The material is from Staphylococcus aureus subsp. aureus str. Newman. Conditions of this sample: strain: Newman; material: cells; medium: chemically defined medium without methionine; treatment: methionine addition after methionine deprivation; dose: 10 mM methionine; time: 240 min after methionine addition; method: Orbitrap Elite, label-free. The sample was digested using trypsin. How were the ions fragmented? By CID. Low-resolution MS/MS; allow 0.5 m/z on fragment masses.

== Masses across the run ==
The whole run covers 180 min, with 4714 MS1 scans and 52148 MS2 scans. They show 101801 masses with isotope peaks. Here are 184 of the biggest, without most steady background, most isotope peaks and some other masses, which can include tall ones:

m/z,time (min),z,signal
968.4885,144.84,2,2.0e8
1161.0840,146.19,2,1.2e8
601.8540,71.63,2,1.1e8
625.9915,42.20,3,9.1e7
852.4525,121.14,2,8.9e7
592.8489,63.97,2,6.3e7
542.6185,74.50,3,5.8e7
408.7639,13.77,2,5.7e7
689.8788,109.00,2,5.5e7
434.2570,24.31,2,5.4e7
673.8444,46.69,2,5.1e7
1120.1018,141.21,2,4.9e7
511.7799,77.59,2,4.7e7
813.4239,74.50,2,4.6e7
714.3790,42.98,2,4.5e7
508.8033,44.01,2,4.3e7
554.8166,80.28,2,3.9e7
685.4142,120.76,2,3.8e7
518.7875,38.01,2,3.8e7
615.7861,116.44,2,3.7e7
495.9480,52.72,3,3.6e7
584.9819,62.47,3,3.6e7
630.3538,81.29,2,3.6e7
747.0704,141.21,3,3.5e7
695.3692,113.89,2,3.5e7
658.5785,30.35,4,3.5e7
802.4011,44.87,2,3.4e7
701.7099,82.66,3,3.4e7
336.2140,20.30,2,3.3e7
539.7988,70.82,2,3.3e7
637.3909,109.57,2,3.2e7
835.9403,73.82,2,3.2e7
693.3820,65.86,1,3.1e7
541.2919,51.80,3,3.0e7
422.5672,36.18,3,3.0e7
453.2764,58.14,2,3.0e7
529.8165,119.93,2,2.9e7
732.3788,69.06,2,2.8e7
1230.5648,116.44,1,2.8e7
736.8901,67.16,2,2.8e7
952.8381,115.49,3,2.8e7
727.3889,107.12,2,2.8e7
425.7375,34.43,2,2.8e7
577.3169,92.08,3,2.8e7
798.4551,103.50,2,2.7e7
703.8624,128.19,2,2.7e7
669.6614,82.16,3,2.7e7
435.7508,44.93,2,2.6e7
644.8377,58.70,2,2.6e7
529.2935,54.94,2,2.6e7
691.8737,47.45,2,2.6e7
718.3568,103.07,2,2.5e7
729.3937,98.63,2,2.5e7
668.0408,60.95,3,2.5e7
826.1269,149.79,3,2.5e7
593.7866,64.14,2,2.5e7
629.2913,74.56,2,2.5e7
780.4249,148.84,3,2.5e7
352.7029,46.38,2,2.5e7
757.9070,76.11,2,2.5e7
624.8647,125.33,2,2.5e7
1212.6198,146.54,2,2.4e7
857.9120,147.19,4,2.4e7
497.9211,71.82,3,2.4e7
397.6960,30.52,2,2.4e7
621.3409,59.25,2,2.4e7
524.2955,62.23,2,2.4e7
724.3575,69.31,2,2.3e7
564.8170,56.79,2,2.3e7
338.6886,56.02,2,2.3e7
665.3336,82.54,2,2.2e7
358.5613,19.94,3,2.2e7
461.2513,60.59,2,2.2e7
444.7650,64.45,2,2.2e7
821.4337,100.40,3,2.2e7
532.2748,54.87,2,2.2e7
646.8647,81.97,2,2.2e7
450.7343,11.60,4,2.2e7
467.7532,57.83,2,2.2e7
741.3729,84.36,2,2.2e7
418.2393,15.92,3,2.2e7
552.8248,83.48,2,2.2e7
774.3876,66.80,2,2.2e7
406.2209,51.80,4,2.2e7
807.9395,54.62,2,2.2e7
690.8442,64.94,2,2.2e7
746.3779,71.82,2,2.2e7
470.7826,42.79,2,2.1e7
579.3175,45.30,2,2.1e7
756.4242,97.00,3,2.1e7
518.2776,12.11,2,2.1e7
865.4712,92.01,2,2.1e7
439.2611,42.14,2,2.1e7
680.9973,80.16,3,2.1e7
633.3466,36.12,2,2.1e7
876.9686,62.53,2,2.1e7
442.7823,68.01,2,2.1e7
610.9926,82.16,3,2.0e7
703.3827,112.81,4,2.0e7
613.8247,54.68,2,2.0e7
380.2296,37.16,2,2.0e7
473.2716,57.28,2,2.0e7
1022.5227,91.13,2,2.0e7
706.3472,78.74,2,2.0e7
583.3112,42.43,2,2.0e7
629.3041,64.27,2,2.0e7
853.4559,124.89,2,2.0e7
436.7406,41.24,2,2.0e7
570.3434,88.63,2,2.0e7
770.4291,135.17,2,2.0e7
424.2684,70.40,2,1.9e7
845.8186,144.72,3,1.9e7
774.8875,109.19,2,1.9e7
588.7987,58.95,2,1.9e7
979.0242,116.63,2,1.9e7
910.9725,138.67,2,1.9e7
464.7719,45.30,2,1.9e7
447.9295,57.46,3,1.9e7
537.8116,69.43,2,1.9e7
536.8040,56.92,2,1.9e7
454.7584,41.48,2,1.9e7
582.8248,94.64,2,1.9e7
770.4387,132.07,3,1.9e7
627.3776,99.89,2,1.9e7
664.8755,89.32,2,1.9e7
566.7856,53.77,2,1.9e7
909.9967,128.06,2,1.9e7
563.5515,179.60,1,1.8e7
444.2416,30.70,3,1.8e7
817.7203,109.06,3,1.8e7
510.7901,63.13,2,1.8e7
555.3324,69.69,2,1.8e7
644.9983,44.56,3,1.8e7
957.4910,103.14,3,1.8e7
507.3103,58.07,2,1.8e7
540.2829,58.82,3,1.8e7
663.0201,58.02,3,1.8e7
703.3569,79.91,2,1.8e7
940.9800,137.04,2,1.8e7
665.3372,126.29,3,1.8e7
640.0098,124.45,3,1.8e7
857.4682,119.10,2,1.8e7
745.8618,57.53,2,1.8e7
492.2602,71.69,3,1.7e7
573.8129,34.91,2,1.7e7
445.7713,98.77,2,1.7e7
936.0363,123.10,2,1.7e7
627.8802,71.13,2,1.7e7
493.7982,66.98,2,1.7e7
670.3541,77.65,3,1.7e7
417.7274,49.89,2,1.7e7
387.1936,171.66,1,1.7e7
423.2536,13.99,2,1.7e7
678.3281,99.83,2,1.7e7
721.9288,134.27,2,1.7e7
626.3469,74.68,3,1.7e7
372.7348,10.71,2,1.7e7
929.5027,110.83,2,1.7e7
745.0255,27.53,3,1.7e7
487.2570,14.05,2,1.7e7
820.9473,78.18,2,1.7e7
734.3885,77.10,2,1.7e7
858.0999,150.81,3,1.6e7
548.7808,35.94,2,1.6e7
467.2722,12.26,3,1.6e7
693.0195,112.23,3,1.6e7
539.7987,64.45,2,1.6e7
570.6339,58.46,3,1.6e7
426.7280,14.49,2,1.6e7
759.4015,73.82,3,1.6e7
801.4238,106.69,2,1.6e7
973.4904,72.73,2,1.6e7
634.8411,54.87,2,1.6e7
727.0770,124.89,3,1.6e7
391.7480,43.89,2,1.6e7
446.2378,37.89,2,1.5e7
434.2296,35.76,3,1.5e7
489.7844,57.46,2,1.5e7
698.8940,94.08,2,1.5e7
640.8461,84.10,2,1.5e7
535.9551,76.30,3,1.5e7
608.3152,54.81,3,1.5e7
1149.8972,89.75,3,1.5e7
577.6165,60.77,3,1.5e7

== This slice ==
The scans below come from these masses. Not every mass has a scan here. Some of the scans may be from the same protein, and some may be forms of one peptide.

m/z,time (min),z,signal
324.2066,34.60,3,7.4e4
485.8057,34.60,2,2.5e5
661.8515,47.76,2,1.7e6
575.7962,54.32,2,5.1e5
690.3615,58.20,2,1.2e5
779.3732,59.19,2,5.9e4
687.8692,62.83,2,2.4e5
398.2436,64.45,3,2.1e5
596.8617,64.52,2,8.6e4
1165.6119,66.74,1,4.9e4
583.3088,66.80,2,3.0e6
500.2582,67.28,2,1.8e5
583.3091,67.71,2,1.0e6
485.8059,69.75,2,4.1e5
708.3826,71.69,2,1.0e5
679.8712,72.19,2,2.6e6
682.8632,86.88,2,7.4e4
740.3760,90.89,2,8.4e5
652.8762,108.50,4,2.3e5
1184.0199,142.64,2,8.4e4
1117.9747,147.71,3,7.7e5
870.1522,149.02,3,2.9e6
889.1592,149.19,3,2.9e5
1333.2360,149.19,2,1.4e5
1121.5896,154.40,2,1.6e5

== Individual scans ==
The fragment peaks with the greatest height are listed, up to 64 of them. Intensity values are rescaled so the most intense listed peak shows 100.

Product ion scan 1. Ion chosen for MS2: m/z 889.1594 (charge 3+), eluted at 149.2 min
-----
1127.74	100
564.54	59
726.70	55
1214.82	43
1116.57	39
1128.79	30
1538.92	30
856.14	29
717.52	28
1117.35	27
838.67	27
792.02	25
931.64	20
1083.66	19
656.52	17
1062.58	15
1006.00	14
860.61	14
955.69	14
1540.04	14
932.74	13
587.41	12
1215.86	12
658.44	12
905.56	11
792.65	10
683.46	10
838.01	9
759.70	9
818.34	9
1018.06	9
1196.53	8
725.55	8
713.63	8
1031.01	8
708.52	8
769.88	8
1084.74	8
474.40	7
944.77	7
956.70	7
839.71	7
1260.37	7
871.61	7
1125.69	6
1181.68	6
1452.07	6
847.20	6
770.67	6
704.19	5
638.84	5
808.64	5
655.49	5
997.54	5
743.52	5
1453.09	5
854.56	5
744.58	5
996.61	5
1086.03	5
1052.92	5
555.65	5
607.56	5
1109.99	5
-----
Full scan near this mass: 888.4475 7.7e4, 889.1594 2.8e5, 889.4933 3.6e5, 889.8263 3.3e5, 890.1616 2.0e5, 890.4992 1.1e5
Interpreted peaks: y13 1127.74; y13^2 564.54; y17^2 726.70; b11 1214.82; b23-H2O^2 1116.57; y13 M+1 1128.79; b15 1538.92; y19^2 856.14; y17-H2O^2 717.52; y18^2 792.02; y11 931.64; b10 1083.66; b6 656.52; y23^2 1062.58; y22^2 1006.00; y10 860.61; b9 955.69; b15 M+1 1540.04; y11 M+1 932.74; y7 587.41; b11 M+1 1215.86; y8 658.44; y20^2 905.56; y9 759.70; b16^2 818.34; b25^2 1196.53; b7-H2O 725.55; b14^2 713.63; b10 M+1 1084.74; y6 474.40; b9 M+1 956.70; b27^2 1260.37; y19-H2O^2 847.20; b7 743.52
Candidates:
- (+57.02)-GIDSLLSIVQMPGGIPVATTAIGAAGAK 0.45
- (+57.02)-GLDSLLSIVQMPGGIPVATTAIGAAGAK 0.20
From: N5-carboxyaminoimidazole ribonucleotide mutase (purE, A0A0H3K7Y1), if the peptide is right

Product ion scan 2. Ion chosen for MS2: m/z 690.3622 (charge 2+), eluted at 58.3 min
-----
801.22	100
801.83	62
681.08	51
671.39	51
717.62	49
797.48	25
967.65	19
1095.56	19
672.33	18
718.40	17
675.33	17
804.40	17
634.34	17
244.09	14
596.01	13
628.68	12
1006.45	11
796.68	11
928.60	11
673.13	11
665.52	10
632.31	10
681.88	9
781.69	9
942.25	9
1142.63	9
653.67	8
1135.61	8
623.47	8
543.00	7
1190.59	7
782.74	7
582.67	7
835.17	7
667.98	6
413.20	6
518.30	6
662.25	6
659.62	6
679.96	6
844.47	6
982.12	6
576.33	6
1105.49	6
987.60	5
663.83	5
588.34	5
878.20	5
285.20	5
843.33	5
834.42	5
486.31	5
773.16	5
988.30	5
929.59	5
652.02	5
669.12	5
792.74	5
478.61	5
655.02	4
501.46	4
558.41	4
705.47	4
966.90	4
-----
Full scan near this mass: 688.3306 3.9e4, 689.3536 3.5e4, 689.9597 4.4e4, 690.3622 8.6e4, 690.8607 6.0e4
Interpreted peaks: p-H2O^2 681.08; y8 967.65; y9 1095.56; y6 675.33; y7 804.40; b3 413.20; b4 576.33; b9 1105.49; y5 588.34; b2 285.20; y4 501.46; b4-H2O 558.41; b5 705.47
Candidates:
- (+57.02)-LNQYESSLIQK 0.65
From: N5-carboxyaminoimidazole ribonucleotide mutase (purE, A0A0H3K7Y1), if the peptide is right

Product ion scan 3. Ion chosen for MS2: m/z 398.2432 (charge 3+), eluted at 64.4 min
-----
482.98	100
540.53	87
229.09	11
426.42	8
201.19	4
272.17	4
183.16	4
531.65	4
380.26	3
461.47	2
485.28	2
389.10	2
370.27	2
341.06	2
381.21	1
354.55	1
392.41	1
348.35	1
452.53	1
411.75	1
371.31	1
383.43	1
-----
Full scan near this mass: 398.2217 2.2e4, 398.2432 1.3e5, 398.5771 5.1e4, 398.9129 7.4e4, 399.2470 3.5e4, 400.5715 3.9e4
Interpreted peaks: y8^2 482.98; y9^2 540.53; b2 229.09; y7^2 426.42; a2 201.19; y2 272.17; b8^2 461.47; y4 485.28
Candidates:
- IDIRPLNVPR 0.99
From: Glyoxalase (NWMN_1105, A0A0H3K8B1)

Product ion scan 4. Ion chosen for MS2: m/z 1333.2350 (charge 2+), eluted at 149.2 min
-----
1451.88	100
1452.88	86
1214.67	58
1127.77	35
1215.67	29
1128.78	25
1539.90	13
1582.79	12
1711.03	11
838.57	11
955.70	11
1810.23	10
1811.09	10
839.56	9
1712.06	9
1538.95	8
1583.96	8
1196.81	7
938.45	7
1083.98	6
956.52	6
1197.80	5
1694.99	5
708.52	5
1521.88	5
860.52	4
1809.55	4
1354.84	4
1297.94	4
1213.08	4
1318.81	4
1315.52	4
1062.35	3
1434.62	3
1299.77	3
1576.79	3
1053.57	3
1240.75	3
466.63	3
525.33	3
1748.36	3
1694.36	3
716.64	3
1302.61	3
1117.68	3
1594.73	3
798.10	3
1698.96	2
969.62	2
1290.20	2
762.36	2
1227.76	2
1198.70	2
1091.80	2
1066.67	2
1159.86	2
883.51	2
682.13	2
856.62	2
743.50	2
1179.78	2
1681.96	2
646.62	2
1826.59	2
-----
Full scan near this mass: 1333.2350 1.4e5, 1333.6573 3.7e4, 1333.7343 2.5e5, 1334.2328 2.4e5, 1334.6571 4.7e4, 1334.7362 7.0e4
Interpreted peaks: y17 1451.88; y17 M+1 1452.88; b11 1214.67; y13 1127.77; b11 M+1 1215.67; y13 M+1 1128.78; y18 1582.79; y19 1711.03; b8-H2O 838.57; b9 955.70; y20 1810.23; y20 M+1 1811.09; y19 M+1 1712.06; b15 1538.95; y18 M+1 1583.96; b11-H2O 1196.81; b9 M+1 956.52; b15-NH3 1521.88; y10 860.52; y16 1354.84; y15 1297.94; y23^2 1062.35; y14 1240.75; b5-H2O 525.33; b10-NH3 1066.67; b8 856.62; b7 743.50
Candidates:
- (+57.02)-GIDSLLSIVQMPGGIPVATTAIGAAGAK 0.20
- (+57.02)-GLDSLLSIVQMPGGIPVATTAIGAAGAK 0.10
From: N5-carboxyaminoimidazole ribonucleotide mutase (purE, A0A0H3K7Y1), if the peptide is right

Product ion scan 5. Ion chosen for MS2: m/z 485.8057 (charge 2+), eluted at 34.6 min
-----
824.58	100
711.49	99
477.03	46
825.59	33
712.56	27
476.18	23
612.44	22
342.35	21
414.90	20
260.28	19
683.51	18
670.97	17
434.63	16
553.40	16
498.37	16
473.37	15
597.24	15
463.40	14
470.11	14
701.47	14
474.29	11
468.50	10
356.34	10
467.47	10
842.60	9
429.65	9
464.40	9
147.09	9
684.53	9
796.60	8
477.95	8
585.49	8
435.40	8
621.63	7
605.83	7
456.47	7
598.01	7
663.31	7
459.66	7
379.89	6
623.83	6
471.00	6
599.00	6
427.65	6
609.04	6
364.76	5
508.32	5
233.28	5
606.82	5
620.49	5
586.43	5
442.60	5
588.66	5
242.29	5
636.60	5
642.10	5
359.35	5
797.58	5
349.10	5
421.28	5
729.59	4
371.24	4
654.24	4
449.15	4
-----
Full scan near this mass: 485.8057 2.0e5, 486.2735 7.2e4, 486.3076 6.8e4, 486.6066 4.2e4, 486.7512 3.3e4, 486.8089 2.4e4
Interpreted peaks: b7 824.58; b6 711.49; p-H2O^2 477.03; b7 M+1 825.59; b6 M+1 712.56; b5 612.44; y3-NH3 or y6-H2O^2 342.35; y2 260.28; y6-H2O or a6 683.51; b4 498.37; y4 473.37; y6 701.47; b6^2 356.34; y1 147.09; a7 796.60; y3 359.35
Candidates:
- IRVENVLK 0.99
From: Putative ABC transporter ATP-binding protein SAV2684 (SAV2684, Q99QV7)

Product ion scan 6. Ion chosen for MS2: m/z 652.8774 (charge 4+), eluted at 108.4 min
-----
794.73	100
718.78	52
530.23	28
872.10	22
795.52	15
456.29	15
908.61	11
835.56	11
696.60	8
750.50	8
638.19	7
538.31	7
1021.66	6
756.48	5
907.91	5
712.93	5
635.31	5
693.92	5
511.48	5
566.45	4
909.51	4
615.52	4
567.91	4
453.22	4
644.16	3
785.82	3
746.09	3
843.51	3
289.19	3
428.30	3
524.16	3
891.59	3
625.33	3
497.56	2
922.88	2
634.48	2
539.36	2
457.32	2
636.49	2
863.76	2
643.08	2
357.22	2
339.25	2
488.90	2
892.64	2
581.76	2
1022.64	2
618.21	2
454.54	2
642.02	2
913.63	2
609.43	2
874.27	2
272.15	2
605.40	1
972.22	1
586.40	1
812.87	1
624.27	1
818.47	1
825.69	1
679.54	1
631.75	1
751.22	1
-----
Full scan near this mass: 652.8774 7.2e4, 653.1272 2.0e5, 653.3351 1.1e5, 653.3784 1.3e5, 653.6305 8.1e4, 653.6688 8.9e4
Interpreted peaks: y14^2 794.73; b19^3 718.78; y14^3 530.23; y4 456.29; b8 or y16^2 908.61; b9 1021.66; b4 453.22; b8-NH3 891.59; y6-NH3 625.33; y4 M+1 457.32; b9 M+1 1022.64
Candidates:
- (-17.03)-QNNLVKIDIRPLNVPRLVSHATK 0.75
From: Glyoxalase (NWMN_1105, A0A0H3K8B1), if the peptide is right

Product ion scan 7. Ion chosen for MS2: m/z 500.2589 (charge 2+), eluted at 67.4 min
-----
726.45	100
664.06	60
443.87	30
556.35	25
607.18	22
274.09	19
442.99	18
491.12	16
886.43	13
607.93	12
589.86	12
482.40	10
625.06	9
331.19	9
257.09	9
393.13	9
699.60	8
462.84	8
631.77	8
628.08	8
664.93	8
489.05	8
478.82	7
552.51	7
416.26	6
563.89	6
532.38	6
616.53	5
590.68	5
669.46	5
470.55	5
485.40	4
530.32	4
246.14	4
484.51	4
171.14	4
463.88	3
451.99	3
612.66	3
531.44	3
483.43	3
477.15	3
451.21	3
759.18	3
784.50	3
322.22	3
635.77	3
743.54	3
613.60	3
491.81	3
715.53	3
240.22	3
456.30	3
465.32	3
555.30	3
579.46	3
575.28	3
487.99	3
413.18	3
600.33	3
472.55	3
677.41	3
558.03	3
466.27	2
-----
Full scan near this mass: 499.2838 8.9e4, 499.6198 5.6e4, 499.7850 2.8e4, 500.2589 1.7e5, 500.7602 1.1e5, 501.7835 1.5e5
Interpreted peaks: y6 726.45; y7^2 443.87; y4 556.35; b5 607.18; b2 274.09; p-H2O^2 491.12; y7 886.43; b3 331.19; y3 393.13; y5 669.46; a2 246.14; y2 322.22
Candidates:
- IC(+57.02)GLYAFR 0.99
From: Putative ABC transporter ATP-binding protein SAV2684 (SAV2684, Q99QV7)

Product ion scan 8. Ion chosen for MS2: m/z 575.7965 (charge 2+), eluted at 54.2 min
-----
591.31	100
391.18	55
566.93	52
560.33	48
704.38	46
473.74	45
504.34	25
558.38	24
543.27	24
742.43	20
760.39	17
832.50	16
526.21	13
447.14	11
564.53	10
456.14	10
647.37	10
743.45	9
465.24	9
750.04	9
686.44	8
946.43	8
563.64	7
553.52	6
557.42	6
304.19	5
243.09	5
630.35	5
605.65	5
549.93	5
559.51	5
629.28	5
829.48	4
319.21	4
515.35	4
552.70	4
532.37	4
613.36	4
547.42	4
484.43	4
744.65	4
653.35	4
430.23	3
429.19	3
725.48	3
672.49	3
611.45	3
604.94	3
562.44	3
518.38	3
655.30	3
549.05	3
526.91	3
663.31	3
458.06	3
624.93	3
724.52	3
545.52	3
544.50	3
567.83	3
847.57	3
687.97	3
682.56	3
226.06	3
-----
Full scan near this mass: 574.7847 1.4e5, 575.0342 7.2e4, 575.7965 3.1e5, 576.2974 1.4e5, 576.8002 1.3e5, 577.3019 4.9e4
Interpreted peaks: y5 591.31; y3 391.18; p-H2O^2 566.93; b5 560.33; y6 704.38; y8^2 473.74; y4 504.34; b5-NH3 543.27; b7-H2O 742.43; b7 760.39; y7 832.50; b4 447.14; b6 647.37; y6-H2O 686.44; y8 946.43; y2 304.19; b6-NH3 630.35; b6-H2O 629.28; b8-H2O 829.48; b3 319.21; b4-NH3 430.23; b4-H2O 429.19; b8 847.57
Candidates:
- GFNQLSISER 0.99
From: Putative ABC transporter ATP-binding protein SAV2684 (SAV2684, Q99QV7)

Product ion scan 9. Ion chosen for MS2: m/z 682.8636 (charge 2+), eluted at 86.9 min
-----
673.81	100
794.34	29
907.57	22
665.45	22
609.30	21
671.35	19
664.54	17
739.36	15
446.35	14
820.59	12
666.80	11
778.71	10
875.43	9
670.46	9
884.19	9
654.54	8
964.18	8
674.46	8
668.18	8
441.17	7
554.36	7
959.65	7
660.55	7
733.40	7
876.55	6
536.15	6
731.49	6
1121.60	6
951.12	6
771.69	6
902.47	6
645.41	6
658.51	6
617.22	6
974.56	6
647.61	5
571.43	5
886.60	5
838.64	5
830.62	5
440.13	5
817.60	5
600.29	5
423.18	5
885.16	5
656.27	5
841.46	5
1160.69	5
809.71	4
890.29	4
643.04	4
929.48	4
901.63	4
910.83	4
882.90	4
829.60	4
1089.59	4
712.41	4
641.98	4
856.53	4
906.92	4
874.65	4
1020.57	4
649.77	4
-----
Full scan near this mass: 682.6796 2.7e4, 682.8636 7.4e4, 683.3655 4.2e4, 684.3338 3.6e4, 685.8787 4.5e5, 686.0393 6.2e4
Interpreted peaks: p-H2O^2 673.81; y7 794.34; y8 907.57; y5 609.30; b7-NH3 739.36; y4 446.35; b4-NH3 441.17; b5-NH3 554.36; y10 1121.60; b8-NH3 902.47; b5 571.43; b4-H2O 440.13; b10 1089.59; y9 1020.57
Candidates:
- QDTILNAYGLTR 0.99
From: Endoribonuclease YbeY (ybeY, A6QHB3)

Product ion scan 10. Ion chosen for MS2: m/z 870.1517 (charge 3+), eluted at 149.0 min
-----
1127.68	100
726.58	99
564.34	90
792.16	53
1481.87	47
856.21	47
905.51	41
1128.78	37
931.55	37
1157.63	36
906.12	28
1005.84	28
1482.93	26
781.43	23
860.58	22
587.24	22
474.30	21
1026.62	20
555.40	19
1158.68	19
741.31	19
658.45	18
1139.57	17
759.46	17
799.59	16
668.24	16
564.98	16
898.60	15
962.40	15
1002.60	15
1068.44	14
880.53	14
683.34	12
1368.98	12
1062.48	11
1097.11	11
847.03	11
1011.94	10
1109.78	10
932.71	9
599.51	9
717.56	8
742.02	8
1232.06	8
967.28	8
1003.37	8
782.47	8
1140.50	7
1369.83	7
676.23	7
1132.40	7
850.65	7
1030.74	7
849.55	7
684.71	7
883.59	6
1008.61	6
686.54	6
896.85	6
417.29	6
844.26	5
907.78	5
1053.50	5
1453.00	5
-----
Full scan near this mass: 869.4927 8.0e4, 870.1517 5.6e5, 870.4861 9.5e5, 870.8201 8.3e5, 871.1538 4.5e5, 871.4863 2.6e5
Interpreted peaks: y13 1127.68; y17^2 726.58; y13^2 564.34; y18^2 792.16; b15 1481.87; y19^2 856.21; y20^2 905.51; y13 M+1 1128.78; y11 931.55; b11 1157.63; y22^2 1005.84; b15 M+1 1482.93; y10 860.58; y7 587.24; y6 474.30; b10 1026.62; b11 M+1 1158.68; b15^2 or y9-H2O 741.31; y8 658.45; b11-H2O 1139.57; y9 759.46; b8 799.59; b9 898.60; y21^2 962.40; b21-H2O^2 1002.60; b22^2 1068.44; b9-H2O 880.53; y23^2 1062.48; y19-H2O^2 847.03; b21^2 1011.94; y24-H2O^2 or y13-H2O 1109.78; y11 M+1 932.71; b6 599.51; y17-H2O^2 717.56; b20-H2O^2 967.28; b11-H2O M+1 1140.50; b24^2 1132.40; y12 1030.74; b10-H2O 1008.61; b7 686.54; y5 417.29
Candidates:
- GIDSLLSIVQMPGGIPVATTAIGAAGAK 0.70
- GLDSLLSIVQMPGGIPVATTAIGAAGAK 0.30
From: N5-carboxyaminoimidazole ribonucleotide mutase (purE, A0A0H3K7Y1)

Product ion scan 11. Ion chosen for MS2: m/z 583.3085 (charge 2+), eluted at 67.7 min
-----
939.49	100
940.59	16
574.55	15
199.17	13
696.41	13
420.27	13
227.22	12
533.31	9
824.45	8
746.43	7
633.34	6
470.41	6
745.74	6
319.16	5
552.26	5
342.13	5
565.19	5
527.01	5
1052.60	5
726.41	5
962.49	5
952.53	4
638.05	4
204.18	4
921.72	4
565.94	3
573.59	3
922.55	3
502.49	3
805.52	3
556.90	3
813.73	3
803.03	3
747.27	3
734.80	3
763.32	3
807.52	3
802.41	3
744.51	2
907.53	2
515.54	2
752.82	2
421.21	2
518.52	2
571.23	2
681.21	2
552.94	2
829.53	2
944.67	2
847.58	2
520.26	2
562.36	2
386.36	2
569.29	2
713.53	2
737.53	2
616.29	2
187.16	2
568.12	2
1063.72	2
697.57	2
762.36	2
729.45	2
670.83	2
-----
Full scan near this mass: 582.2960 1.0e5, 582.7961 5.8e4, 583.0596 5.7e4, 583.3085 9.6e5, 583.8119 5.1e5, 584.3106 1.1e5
Interpreted peaks: y8 939.49; y8 M+1 940.59; p-H2O^2 574.55; a2 199.17; y6 696.41; b2 227.22; y5 533.31; y7 824.45; b5 633.34; b3 342.13; y9^2 527.01; y9 1052.60; b7 805.52; y7-NH3 807.52; y6 M+1 697.57
Candidates:
- ILDKYGDDVK 0.99
From: Aminoglycoside nucleotidyltransferase (4') (knt, P05057)

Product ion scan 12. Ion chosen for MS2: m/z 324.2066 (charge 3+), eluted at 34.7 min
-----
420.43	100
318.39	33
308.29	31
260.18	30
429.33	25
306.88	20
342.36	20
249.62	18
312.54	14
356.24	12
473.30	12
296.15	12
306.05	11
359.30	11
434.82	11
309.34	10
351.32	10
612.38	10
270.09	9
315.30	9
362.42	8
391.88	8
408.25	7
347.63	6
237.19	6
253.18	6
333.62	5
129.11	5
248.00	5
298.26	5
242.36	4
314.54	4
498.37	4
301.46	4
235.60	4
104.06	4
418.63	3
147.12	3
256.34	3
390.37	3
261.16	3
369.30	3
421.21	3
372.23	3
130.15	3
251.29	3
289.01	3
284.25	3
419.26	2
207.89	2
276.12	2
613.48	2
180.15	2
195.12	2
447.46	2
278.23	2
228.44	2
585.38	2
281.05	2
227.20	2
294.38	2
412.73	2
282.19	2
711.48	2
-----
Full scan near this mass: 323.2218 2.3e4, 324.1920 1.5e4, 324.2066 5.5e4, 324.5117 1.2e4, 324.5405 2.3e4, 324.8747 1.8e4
Same neutral mass as scan 5, at another charge and at about the same time. The peaks in common include that scan's b4, b5, b6, b6^2, y1, y2, y3 and y4.
Interpreted peaks: y7-H2O^2 420.43; p-H2O^3 318.39; y2 260.18; y7^2 429.33; b5^2 306.88; b4^2 249.62; b6^2 356.24; y4 473.30; y3 359.30; y6^2 or b3-H2O 351.32; b5 612.38; b2 270.09; y4^2 237.19; b2-NH3 253.18; y1-H2O 129.11; b4 498.37; y1 147.12; b3 369.30; b5 M+1 613.48; b6 711.48
Candidates:
- IRVENVLK 0.99
From: Putative ABC transporter ATP-binding protein SAV2684 (SAV2684, Q99QV7)

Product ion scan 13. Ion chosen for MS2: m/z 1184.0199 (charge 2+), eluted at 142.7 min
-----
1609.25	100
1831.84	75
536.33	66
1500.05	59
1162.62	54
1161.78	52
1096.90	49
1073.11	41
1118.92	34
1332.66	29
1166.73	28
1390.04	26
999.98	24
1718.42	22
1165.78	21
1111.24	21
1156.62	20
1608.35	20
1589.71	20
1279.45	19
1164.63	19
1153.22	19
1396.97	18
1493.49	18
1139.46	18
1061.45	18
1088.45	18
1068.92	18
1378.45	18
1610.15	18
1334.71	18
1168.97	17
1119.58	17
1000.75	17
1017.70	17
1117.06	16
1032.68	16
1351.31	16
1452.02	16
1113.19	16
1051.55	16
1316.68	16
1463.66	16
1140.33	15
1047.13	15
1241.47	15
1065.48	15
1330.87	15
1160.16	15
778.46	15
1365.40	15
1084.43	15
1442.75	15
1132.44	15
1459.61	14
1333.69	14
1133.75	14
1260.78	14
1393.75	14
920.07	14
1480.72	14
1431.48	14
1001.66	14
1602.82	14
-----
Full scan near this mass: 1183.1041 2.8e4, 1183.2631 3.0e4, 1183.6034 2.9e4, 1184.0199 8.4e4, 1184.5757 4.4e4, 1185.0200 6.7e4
Interpreted peaks: b14 1831.84; y4 536.33; b12 1589.71; b10 1279.45; b9 1164.63; y8 1088.45; b8 1051.55; y10 1316.68; y6 778.46; b11 1442.75
Candidates:
- (+57.02)-IMQESC(+57.02)NMLDYFEIPYEK 0.35
From: N5-carboxyaminoimidazole ribonucleotide mutase (purE, A0A0H3K7Y1), if the peptide is right

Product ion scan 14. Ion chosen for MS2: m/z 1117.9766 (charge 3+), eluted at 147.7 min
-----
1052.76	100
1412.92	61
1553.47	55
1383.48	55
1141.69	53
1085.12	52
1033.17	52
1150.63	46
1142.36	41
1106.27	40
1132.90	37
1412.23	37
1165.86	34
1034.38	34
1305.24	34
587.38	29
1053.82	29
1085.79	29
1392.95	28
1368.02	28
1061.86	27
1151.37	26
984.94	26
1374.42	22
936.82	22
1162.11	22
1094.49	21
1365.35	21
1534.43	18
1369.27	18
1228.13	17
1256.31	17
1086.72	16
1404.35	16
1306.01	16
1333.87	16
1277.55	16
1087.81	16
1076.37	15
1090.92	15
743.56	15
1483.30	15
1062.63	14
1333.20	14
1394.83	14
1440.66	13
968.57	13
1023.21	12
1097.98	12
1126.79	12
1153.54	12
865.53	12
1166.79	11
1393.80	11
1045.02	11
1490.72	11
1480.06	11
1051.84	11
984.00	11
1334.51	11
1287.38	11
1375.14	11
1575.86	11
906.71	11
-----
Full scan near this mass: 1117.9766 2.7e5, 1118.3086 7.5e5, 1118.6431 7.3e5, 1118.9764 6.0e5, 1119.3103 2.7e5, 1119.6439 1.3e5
Interpreted peaks: y10 1052.76; b30^2 1383.48; b25^2 1150.63; y11 1165.86; b28^2 1305.24; y5 587.38; y10 M+1 1053.82; y13 1368.02; b30-H2O^2 1374.42; b21^2 936.82; b24^2 1094.49; y32^2 1534.43; b29^2 1333.87; y7 743.56; y11 M+1 1166.79
Candidates:
- GINIIIAGAGGAAHLPGMVASLTTLPVIGVPIETK 0.60
From: N5-carboxyaminoimidazole ribonucleotide mutase (purE, A0A0H3K7Y1), if the peptide is right

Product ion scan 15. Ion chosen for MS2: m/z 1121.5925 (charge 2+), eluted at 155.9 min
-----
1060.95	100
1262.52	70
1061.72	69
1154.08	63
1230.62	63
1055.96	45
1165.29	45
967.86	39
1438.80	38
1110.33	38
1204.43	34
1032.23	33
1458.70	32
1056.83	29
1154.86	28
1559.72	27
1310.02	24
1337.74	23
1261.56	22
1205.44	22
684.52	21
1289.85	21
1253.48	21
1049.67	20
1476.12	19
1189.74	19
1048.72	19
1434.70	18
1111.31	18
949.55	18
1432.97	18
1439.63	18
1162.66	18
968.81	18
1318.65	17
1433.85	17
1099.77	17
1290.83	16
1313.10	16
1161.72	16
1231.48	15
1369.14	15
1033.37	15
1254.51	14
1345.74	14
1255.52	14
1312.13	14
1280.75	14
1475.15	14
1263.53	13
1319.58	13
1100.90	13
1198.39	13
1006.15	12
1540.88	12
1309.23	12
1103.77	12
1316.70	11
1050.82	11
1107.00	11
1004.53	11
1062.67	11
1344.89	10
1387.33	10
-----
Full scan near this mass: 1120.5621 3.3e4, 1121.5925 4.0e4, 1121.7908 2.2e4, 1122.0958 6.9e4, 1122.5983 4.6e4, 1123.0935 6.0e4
Interpreted peaks: -
Candidates: no peptide assigned

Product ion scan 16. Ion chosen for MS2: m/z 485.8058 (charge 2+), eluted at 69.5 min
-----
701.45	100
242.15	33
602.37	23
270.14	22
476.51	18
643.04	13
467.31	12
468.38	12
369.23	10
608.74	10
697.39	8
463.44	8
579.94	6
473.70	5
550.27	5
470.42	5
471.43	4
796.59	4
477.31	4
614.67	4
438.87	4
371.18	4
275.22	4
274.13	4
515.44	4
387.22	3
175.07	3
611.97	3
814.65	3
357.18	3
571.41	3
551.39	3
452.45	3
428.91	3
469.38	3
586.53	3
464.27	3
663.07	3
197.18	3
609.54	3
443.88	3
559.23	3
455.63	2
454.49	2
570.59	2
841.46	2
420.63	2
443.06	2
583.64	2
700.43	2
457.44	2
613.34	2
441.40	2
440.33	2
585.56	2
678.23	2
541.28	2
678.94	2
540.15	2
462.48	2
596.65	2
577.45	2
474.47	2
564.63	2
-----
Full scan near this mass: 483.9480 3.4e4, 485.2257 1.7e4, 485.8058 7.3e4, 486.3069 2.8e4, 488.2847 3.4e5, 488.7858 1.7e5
Interpreted peaks: y6 701.45; a2 242.15; y5 602.37; b2 270.14; b3 369.23
Candidates:
- IRVENVLK 0.55
- GVLVELKGR 0.20
From: Putative ABC transporter ATP-binding protein SAV2684 (SAV2684, Q99QV7), if the peptide is right

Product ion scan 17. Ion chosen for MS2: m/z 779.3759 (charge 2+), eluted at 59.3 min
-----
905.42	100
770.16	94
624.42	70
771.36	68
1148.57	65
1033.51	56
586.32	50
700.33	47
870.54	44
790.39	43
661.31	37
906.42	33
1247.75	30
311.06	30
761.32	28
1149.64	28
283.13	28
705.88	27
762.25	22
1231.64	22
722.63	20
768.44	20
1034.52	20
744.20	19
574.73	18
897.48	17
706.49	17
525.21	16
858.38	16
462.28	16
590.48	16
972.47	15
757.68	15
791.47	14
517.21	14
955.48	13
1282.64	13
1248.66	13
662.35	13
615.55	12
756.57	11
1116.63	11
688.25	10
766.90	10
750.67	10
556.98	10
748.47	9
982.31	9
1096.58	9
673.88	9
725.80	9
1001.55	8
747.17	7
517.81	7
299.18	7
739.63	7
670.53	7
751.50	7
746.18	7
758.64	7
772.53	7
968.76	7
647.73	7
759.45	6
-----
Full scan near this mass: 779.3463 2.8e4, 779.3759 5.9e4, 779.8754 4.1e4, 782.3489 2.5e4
Interpreted peaks: y7 905.42; p-H2O^2 770.16; y10^2 624.42; y9 1148.57; y8 1033.51; y6 790.39; y5 661.31; y7 M+1 906.42; y10 1247.75; b2 311.06; y9 M+1 1149.64; a2 283.13; y11^2 705.88; b6 768.44; y8 M+1 1034.52; y9^2 574.73; b7 897.48; b4 525.21; y3 462.28; y6 M+1 791.47; y8^2 517.21; b10 1282.64; y10 M+1 1248.66; y5 M+1 662.35; b9 1096.58
Candidates:
- FYVDKDEAQWTR 0.90
From: Glyoxalase (NWMN_1105, A0A0H3K8B1)

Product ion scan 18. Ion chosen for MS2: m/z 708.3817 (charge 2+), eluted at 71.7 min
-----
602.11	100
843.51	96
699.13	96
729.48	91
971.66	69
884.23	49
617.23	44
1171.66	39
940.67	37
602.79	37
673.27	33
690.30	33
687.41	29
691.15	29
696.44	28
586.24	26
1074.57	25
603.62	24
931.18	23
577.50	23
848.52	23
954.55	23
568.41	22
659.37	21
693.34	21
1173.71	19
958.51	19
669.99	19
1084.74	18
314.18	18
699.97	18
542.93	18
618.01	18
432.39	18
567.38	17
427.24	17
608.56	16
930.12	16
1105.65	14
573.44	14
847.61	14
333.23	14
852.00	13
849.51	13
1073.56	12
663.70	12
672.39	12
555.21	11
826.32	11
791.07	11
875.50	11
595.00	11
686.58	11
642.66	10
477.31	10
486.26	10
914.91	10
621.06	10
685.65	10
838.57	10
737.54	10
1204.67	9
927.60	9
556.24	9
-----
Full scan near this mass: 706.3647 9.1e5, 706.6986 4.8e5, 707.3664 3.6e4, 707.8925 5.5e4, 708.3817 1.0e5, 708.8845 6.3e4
Interpreted peaks: y7 843.51; p-H2O^2 699.13; y6 729.48; y8 971.66; y10 1171.66; b6 687.41; y8-NH3 954.55; a6 659.37; y9 1084.74; b3-H2O 314.18; y9^2 542.93; y3 432.39; b4-H2O 427.24; b5 573.44; y2 333.23
Candidates:
- MLSIQNPSLVE(+57.02)K 0.55
- MLSIQNPSLVEK(+57.02) 0.15
From: N5-carboxyaminoimidazole ribonucleotide mutase (purE, A0A0H3K7Y1), if the peptide is right

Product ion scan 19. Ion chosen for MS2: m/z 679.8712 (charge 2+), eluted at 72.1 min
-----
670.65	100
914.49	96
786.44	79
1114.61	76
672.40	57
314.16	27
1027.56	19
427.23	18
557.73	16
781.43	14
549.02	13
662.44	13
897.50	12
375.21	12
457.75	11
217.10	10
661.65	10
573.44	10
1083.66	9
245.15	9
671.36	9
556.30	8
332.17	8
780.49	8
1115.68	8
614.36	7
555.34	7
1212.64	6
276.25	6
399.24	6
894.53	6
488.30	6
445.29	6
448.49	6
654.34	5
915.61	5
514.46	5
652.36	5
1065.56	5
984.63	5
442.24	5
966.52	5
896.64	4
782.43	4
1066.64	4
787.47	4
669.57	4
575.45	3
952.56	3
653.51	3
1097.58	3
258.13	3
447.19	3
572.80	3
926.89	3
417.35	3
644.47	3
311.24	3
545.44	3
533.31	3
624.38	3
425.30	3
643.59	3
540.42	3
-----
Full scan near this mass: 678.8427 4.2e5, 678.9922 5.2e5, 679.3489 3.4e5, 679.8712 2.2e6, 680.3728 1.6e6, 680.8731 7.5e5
Interpreted peaks: p-H2O^2 670.65; y8 914.49; y7 786.44; y10 1114.61; y6 672.40; b3-H2O 314.16; y9 1027.56; b4-H2O 427.23; y10^2 557.73; y10-H2O^2 549.02; y8-NH3 897.50; y3 375.21; y8^2 457.75; a2 217.10; b5 573.44; b10 1083.66; b2 245.15; b5-NH3 556.30; b3 332.17; y10 M+1 1115.68; y11^2 614.36; b5-H2O 555.34; b11 1212.64; y2 276.25; y4 488.30; b4 445.29; y6-H2O 654.34; y8 M+1 915.61; y9^2 514.46; b10-H2O 1065.56; b9 984.63; b9-H2O 966.52; y7 M+1 787.47; y5 575.45; y10-NH3 1097.58; y2-H2O 258.13; a4 417.35; a5 545.44
Candidates:
- MLSIQNPSLVEK 0.99
From: N5-carboxyaminoimidazole ribonucleotide mutase (purE, A0A0H3K7Y1)

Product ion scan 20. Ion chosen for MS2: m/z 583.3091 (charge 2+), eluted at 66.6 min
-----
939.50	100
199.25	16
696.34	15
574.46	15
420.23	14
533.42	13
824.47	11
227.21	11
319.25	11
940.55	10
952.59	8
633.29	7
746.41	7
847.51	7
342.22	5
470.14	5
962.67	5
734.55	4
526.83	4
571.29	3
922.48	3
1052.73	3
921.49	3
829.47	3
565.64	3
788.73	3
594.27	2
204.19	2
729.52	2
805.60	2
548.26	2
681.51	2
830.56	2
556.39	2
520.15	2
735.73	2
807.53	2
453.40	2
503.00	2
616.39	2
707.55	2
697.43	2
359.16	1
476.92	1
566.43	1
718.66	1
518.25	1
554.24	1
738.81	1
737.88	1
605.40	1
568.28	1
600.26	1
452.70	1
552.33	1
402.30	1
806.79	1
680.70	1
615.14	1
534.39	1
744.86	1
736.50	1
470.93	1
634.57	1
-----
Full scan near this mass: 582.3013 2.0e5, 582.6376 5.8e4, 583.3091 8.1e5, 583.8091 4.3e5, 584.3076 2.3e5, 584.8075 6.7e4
The same precursor as scan 11. Recurring here: that scan's b2, b3, b5, y5, y6, y7, y8 and y9^2.
Interpreted peaks: y8 939.50; a2 199.25; y6 696.34; p-H2O^2 574.46; y5 533.42; y7 824.47; b2 227.21; y8 M+1 940.55; b5 633.29; b3 342.22; y9^2 526.83; y8-NH3 922.48; y8-H2O 921.49; y6 M+1 697.43; y5 M+1 534.39
Candidates:
- ILDKYGDDVK 0.99
From: Aminoglycoside nucleotidyltransferase (4') (knt, P05057)

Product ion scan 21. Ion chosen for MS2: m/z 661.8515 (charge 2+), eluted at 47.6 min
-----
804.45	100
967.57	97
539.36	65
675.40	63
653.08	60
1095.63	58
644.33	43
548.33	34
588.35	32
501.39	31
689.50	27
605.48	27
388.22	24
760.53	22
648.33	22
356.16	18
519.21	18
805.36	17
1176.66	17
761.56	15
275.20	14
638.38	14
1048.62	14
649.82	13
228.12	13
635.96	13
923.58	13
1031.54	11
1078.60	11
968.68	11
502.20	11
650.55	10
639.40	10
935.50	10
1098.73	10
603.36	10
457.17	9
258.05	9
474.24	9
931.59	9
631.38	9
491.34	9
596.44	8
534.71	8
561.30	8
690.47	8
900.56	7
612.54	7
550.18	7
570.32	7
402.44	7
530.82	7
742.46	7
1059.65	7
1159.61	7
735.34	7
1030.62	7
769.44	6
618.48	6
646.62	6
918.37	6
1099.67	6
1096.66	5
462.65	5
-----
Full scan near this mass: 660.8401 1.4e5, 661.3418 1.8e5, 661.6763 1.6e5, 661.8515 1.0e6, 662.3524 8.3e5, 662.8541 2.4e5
Interpreted peaks: y7 804.45; y8 967.57; y9-H2O^2 539.36; y6 675.40; p-H2O^2 653.08; y9 1095.63; y9^2 548.33; y5 588.35; y4 501.39; y10^2 605.48; y3 388.22; b5 648.33; b3 356.16; b4 519.21; b10 1176.66; y2 275.20; b9 1048.62; b2 228.12; b9-NH3 1031.54; y9-NH3 1078.60; y8 M+1 968.68; b8 935.50; b5-NH3 631.38; a4 491.34; y10-H2O^2 596.44; y5-H2O 570.32; b10-NH3 1159.61; b6 735.34; b9-H2O 1030.62; b8-NH3 918.37; y9 M+1 1096.66
Candidates:
- LNQYESSLIQK 0.99
From: N5-carboxyaminoimidazole ribonucleotide mutase (purE, A0A0H3K7Y1)

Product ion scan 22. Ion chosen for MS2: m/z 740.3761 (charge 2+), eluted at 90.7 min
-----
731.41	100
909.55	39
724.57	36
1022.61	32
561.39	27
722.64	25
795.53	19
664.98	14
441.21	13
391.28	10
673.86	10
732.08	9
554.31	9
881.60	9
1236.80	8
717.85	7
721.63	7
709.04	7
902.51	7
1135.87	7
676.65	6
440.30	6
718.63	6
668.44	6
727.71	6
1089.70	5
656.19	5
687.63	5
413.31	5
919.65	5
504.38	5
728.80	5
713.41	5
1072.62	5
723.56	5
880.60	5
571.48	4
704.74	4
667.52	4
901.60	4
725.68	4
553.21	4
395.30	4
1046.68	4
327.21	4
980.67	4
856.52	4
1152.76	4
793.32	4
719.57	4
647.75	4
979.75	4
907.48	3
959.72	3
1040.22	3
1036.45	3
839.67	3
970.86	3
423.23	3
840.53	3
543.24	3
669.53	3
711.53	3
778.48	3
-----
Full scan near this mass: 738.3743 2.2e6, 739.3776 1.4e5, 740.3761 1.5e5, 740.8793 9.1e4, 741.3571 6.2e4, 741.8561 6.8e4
Relative to scan 9, the neutral mass is about 115.02 Da heavier. The peaks in common include that scan's b5 and b10. Moved by the same mass: that scan's y4 to 561.39 (y5 here), y5 to 724.57 (y6 here), y7 to 909.55 (y8 here), y8 to 1022.61 (y9 here), y10 to 1236.80 (y11 here).
Interpreted peaks: p-H2O^2 731.41; y8 909.55; y6 724.57; y9 1022.61; y5 561.39; y7 795.53; b12-H2O^2 664.98; b4-NH3 441.21; y3 391.28; b12^2 673.86; b5-NH3 554.31; y11 1236.80; b8-NH3 902.51; b4-H2O 440.30; b6-NH3 668.44; b10 1089.70; b8 919.65; y4 504.38; b10-NH3 1072.62; b5 571.48; b8-H2O 901.60; y6 M+1 725.68; b3-H2O 327.21; b6-NH3 M+1 669.53; y7-NH3 778.48
Candidates:
- QDTILNAYGLTRD 0.99
From: Endoribonuclease YbeY (ybeY, A6QHB3)

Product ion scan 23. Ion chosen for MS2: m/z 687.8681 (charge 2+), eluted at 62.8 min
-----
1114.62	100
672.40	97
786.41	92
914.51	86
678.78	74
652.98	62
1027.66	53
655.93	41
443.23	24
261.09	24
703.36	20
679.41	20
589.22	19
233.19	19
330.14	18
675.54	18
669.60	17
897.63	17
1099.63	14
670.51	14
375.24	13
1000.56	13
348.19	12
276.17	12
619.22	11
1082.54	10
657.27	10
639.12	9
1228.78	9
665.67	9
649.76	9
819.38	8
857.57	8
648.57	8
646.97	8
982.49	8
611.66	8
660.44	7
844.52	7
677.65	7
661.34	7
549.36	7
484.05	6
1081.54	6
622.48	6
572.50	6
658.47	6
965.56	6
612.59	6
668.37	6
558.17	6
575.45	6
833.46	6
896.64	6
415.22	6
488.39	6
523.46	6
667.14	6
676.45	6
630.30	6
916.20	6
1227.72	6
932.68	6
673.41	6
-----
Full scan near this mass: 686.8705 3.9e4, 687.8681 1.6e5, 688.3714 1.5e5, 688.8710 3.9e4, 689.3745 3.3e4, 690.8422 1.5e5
Against scan 19, this peptide measures about 15.99 Da heavier. The peaks in common include scan 19's y3, y4, y5, y6, y7, y8, y9 and y10. Shifted by that mass: scan 19's b2 to 261.09, b3 to 348.19, b5 to 589.22, b9 to 1000.56, b10 to 1099.63.
Interpreted peaks: y10 1114.62; y6 672.40; y7 786.41; y8 914.51; p-H2O^2 678.78; y9 1027.66; b4-H2O 443.23; b2 261.09; b6 703.36; b5 589.22; a2 233.19; b3-H2O 330.14; b10 1099.63; y3 375.24; b9 1000.56; b3 348.19; y2 276.17; b10-NH3 1082.54; b11 1228.78; b9-H2O 982.49; b10-H2O 1081.54; y5 575.45; y8-H2O 896.64; y4 488.39; y11 1227.72; y6 M+1 673.41
Candidates:
- M(+15.99)LSIQNPSLVEK 0.99
From: N5-carboxyaminoimidazole ribonucleotide mutase (purE, A0A0H3K7Y1)

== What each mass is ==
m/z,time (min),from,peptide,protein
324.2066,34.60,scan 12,IRVENVLK,SAV2684
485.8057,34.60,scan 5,IRVENVLK,SAV2684
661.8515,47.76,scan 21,LNQYESSLIQK,purE
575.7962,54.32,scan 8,GFNQLSISER,SAV2684
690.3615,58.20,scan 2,(+57.02)-LNQYESSLIQK (uncertain),"purE, if the peptide is right"
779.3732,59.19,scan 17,FYVDKDEAQWTR,Glyoxalase (A0A0H3K8B1)
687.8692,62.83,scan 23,M(+15.99)LSIQNPSLVEK,purE
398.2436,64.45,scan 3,IDIRPLNVPR,Glyoxalase (A0A0H3K8B1)
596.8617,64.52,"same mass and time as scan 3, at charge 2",IDIRPLNVPR,Glyoxalase (A0A0H3K8B1)
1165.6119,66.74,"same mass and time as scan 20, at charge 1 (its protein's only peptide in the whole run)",ILDKYGDDVK,knt (rests on one peptide)
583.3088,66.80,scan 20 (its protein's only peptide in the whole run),ILDKYGDDVK,knt (rests on one peptide)
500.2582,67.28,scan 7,IC(+57.02)GLYAFR,SAV2684
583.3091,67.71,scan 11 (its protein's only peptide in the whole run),ILDKYGDDVK,knt (rests on one peptide)
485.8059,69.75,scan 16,IRVENVLK (uncertain),"SAV2684, if the peptide is right"
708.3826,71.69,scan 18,MLSIQNPSLVE(+57.02)K (uncertain),"purE, if the peptide is right"
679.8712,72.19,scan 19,MLSIQNPSLVEK,purE
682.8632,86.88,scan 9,QDTILNAYGLTR,ybeY
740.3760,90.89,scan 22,QDTILNAYGLTRD,ybeY
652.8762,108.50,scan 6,(-17.03)-QNNLVKIDIRPLNVPRLVSHATK (uncertain),"Glyoxalase (A0A0H3K8B1), if the peptide is right"
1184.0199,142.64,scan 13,(+57.02)-IMQESC(+57.02)NMLDYFEIPYEK (only a guess),"purE, if the peptide is right"
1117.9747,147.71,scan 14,GINIIIAGAGGAAHLPGMVASLTTLPVIGVPIETK (uncertain),"purE, if the peptide is right"
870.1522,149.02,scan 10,GIDSLLSIVQMPGGIPVATTAIGAAGAK (I or L uncertain),purE
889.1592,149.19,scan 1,(+57.02)-GIDSLLSIVQMPGGIPVATTAIGAAGAK (only a guess),"purE, if the peptide is right"
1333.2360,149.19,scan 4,(+57.02)-GIDSLLSIVQMPGGIPVATTAIGAAGAK (only a guess),"purE, if the peptide is right"
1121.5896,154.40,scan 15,unknown,-

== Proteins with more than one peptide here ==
- Scans 3 and 17: 2 peptides of Glyoxalase (NWMN_1105, A0A0H3K8B1). These scans cover residues 122-133 and 140-149 of its 265 residues. Scan 6 may belong here too.
- Scans 5, 7, 8 and 12: 3 peptides of Putative ABC transporter ATP-binding protein SAV2684 (SAV2684, Q99QV7). These scans cover residues 367-376 and 416-431 of its 570 residues. Scan 16 may belong here too.
- Scans 9 and 22: 2 peptides of Endoribonuclease YbeY (ybeY, A6QHB3). These scans cover residues 143-155 of its 155 residues.
- Scans 10, 19, 21 and 23: 3 peptides of N5-carboxyaminoimidazole ribonucleotide mutase (purE, A0A0H3K7Y1). These scans cover residues 93-120 and 129-151 of its 160 residues. Scans 1, 2, 4, 13, 14 and 18 may belong here too.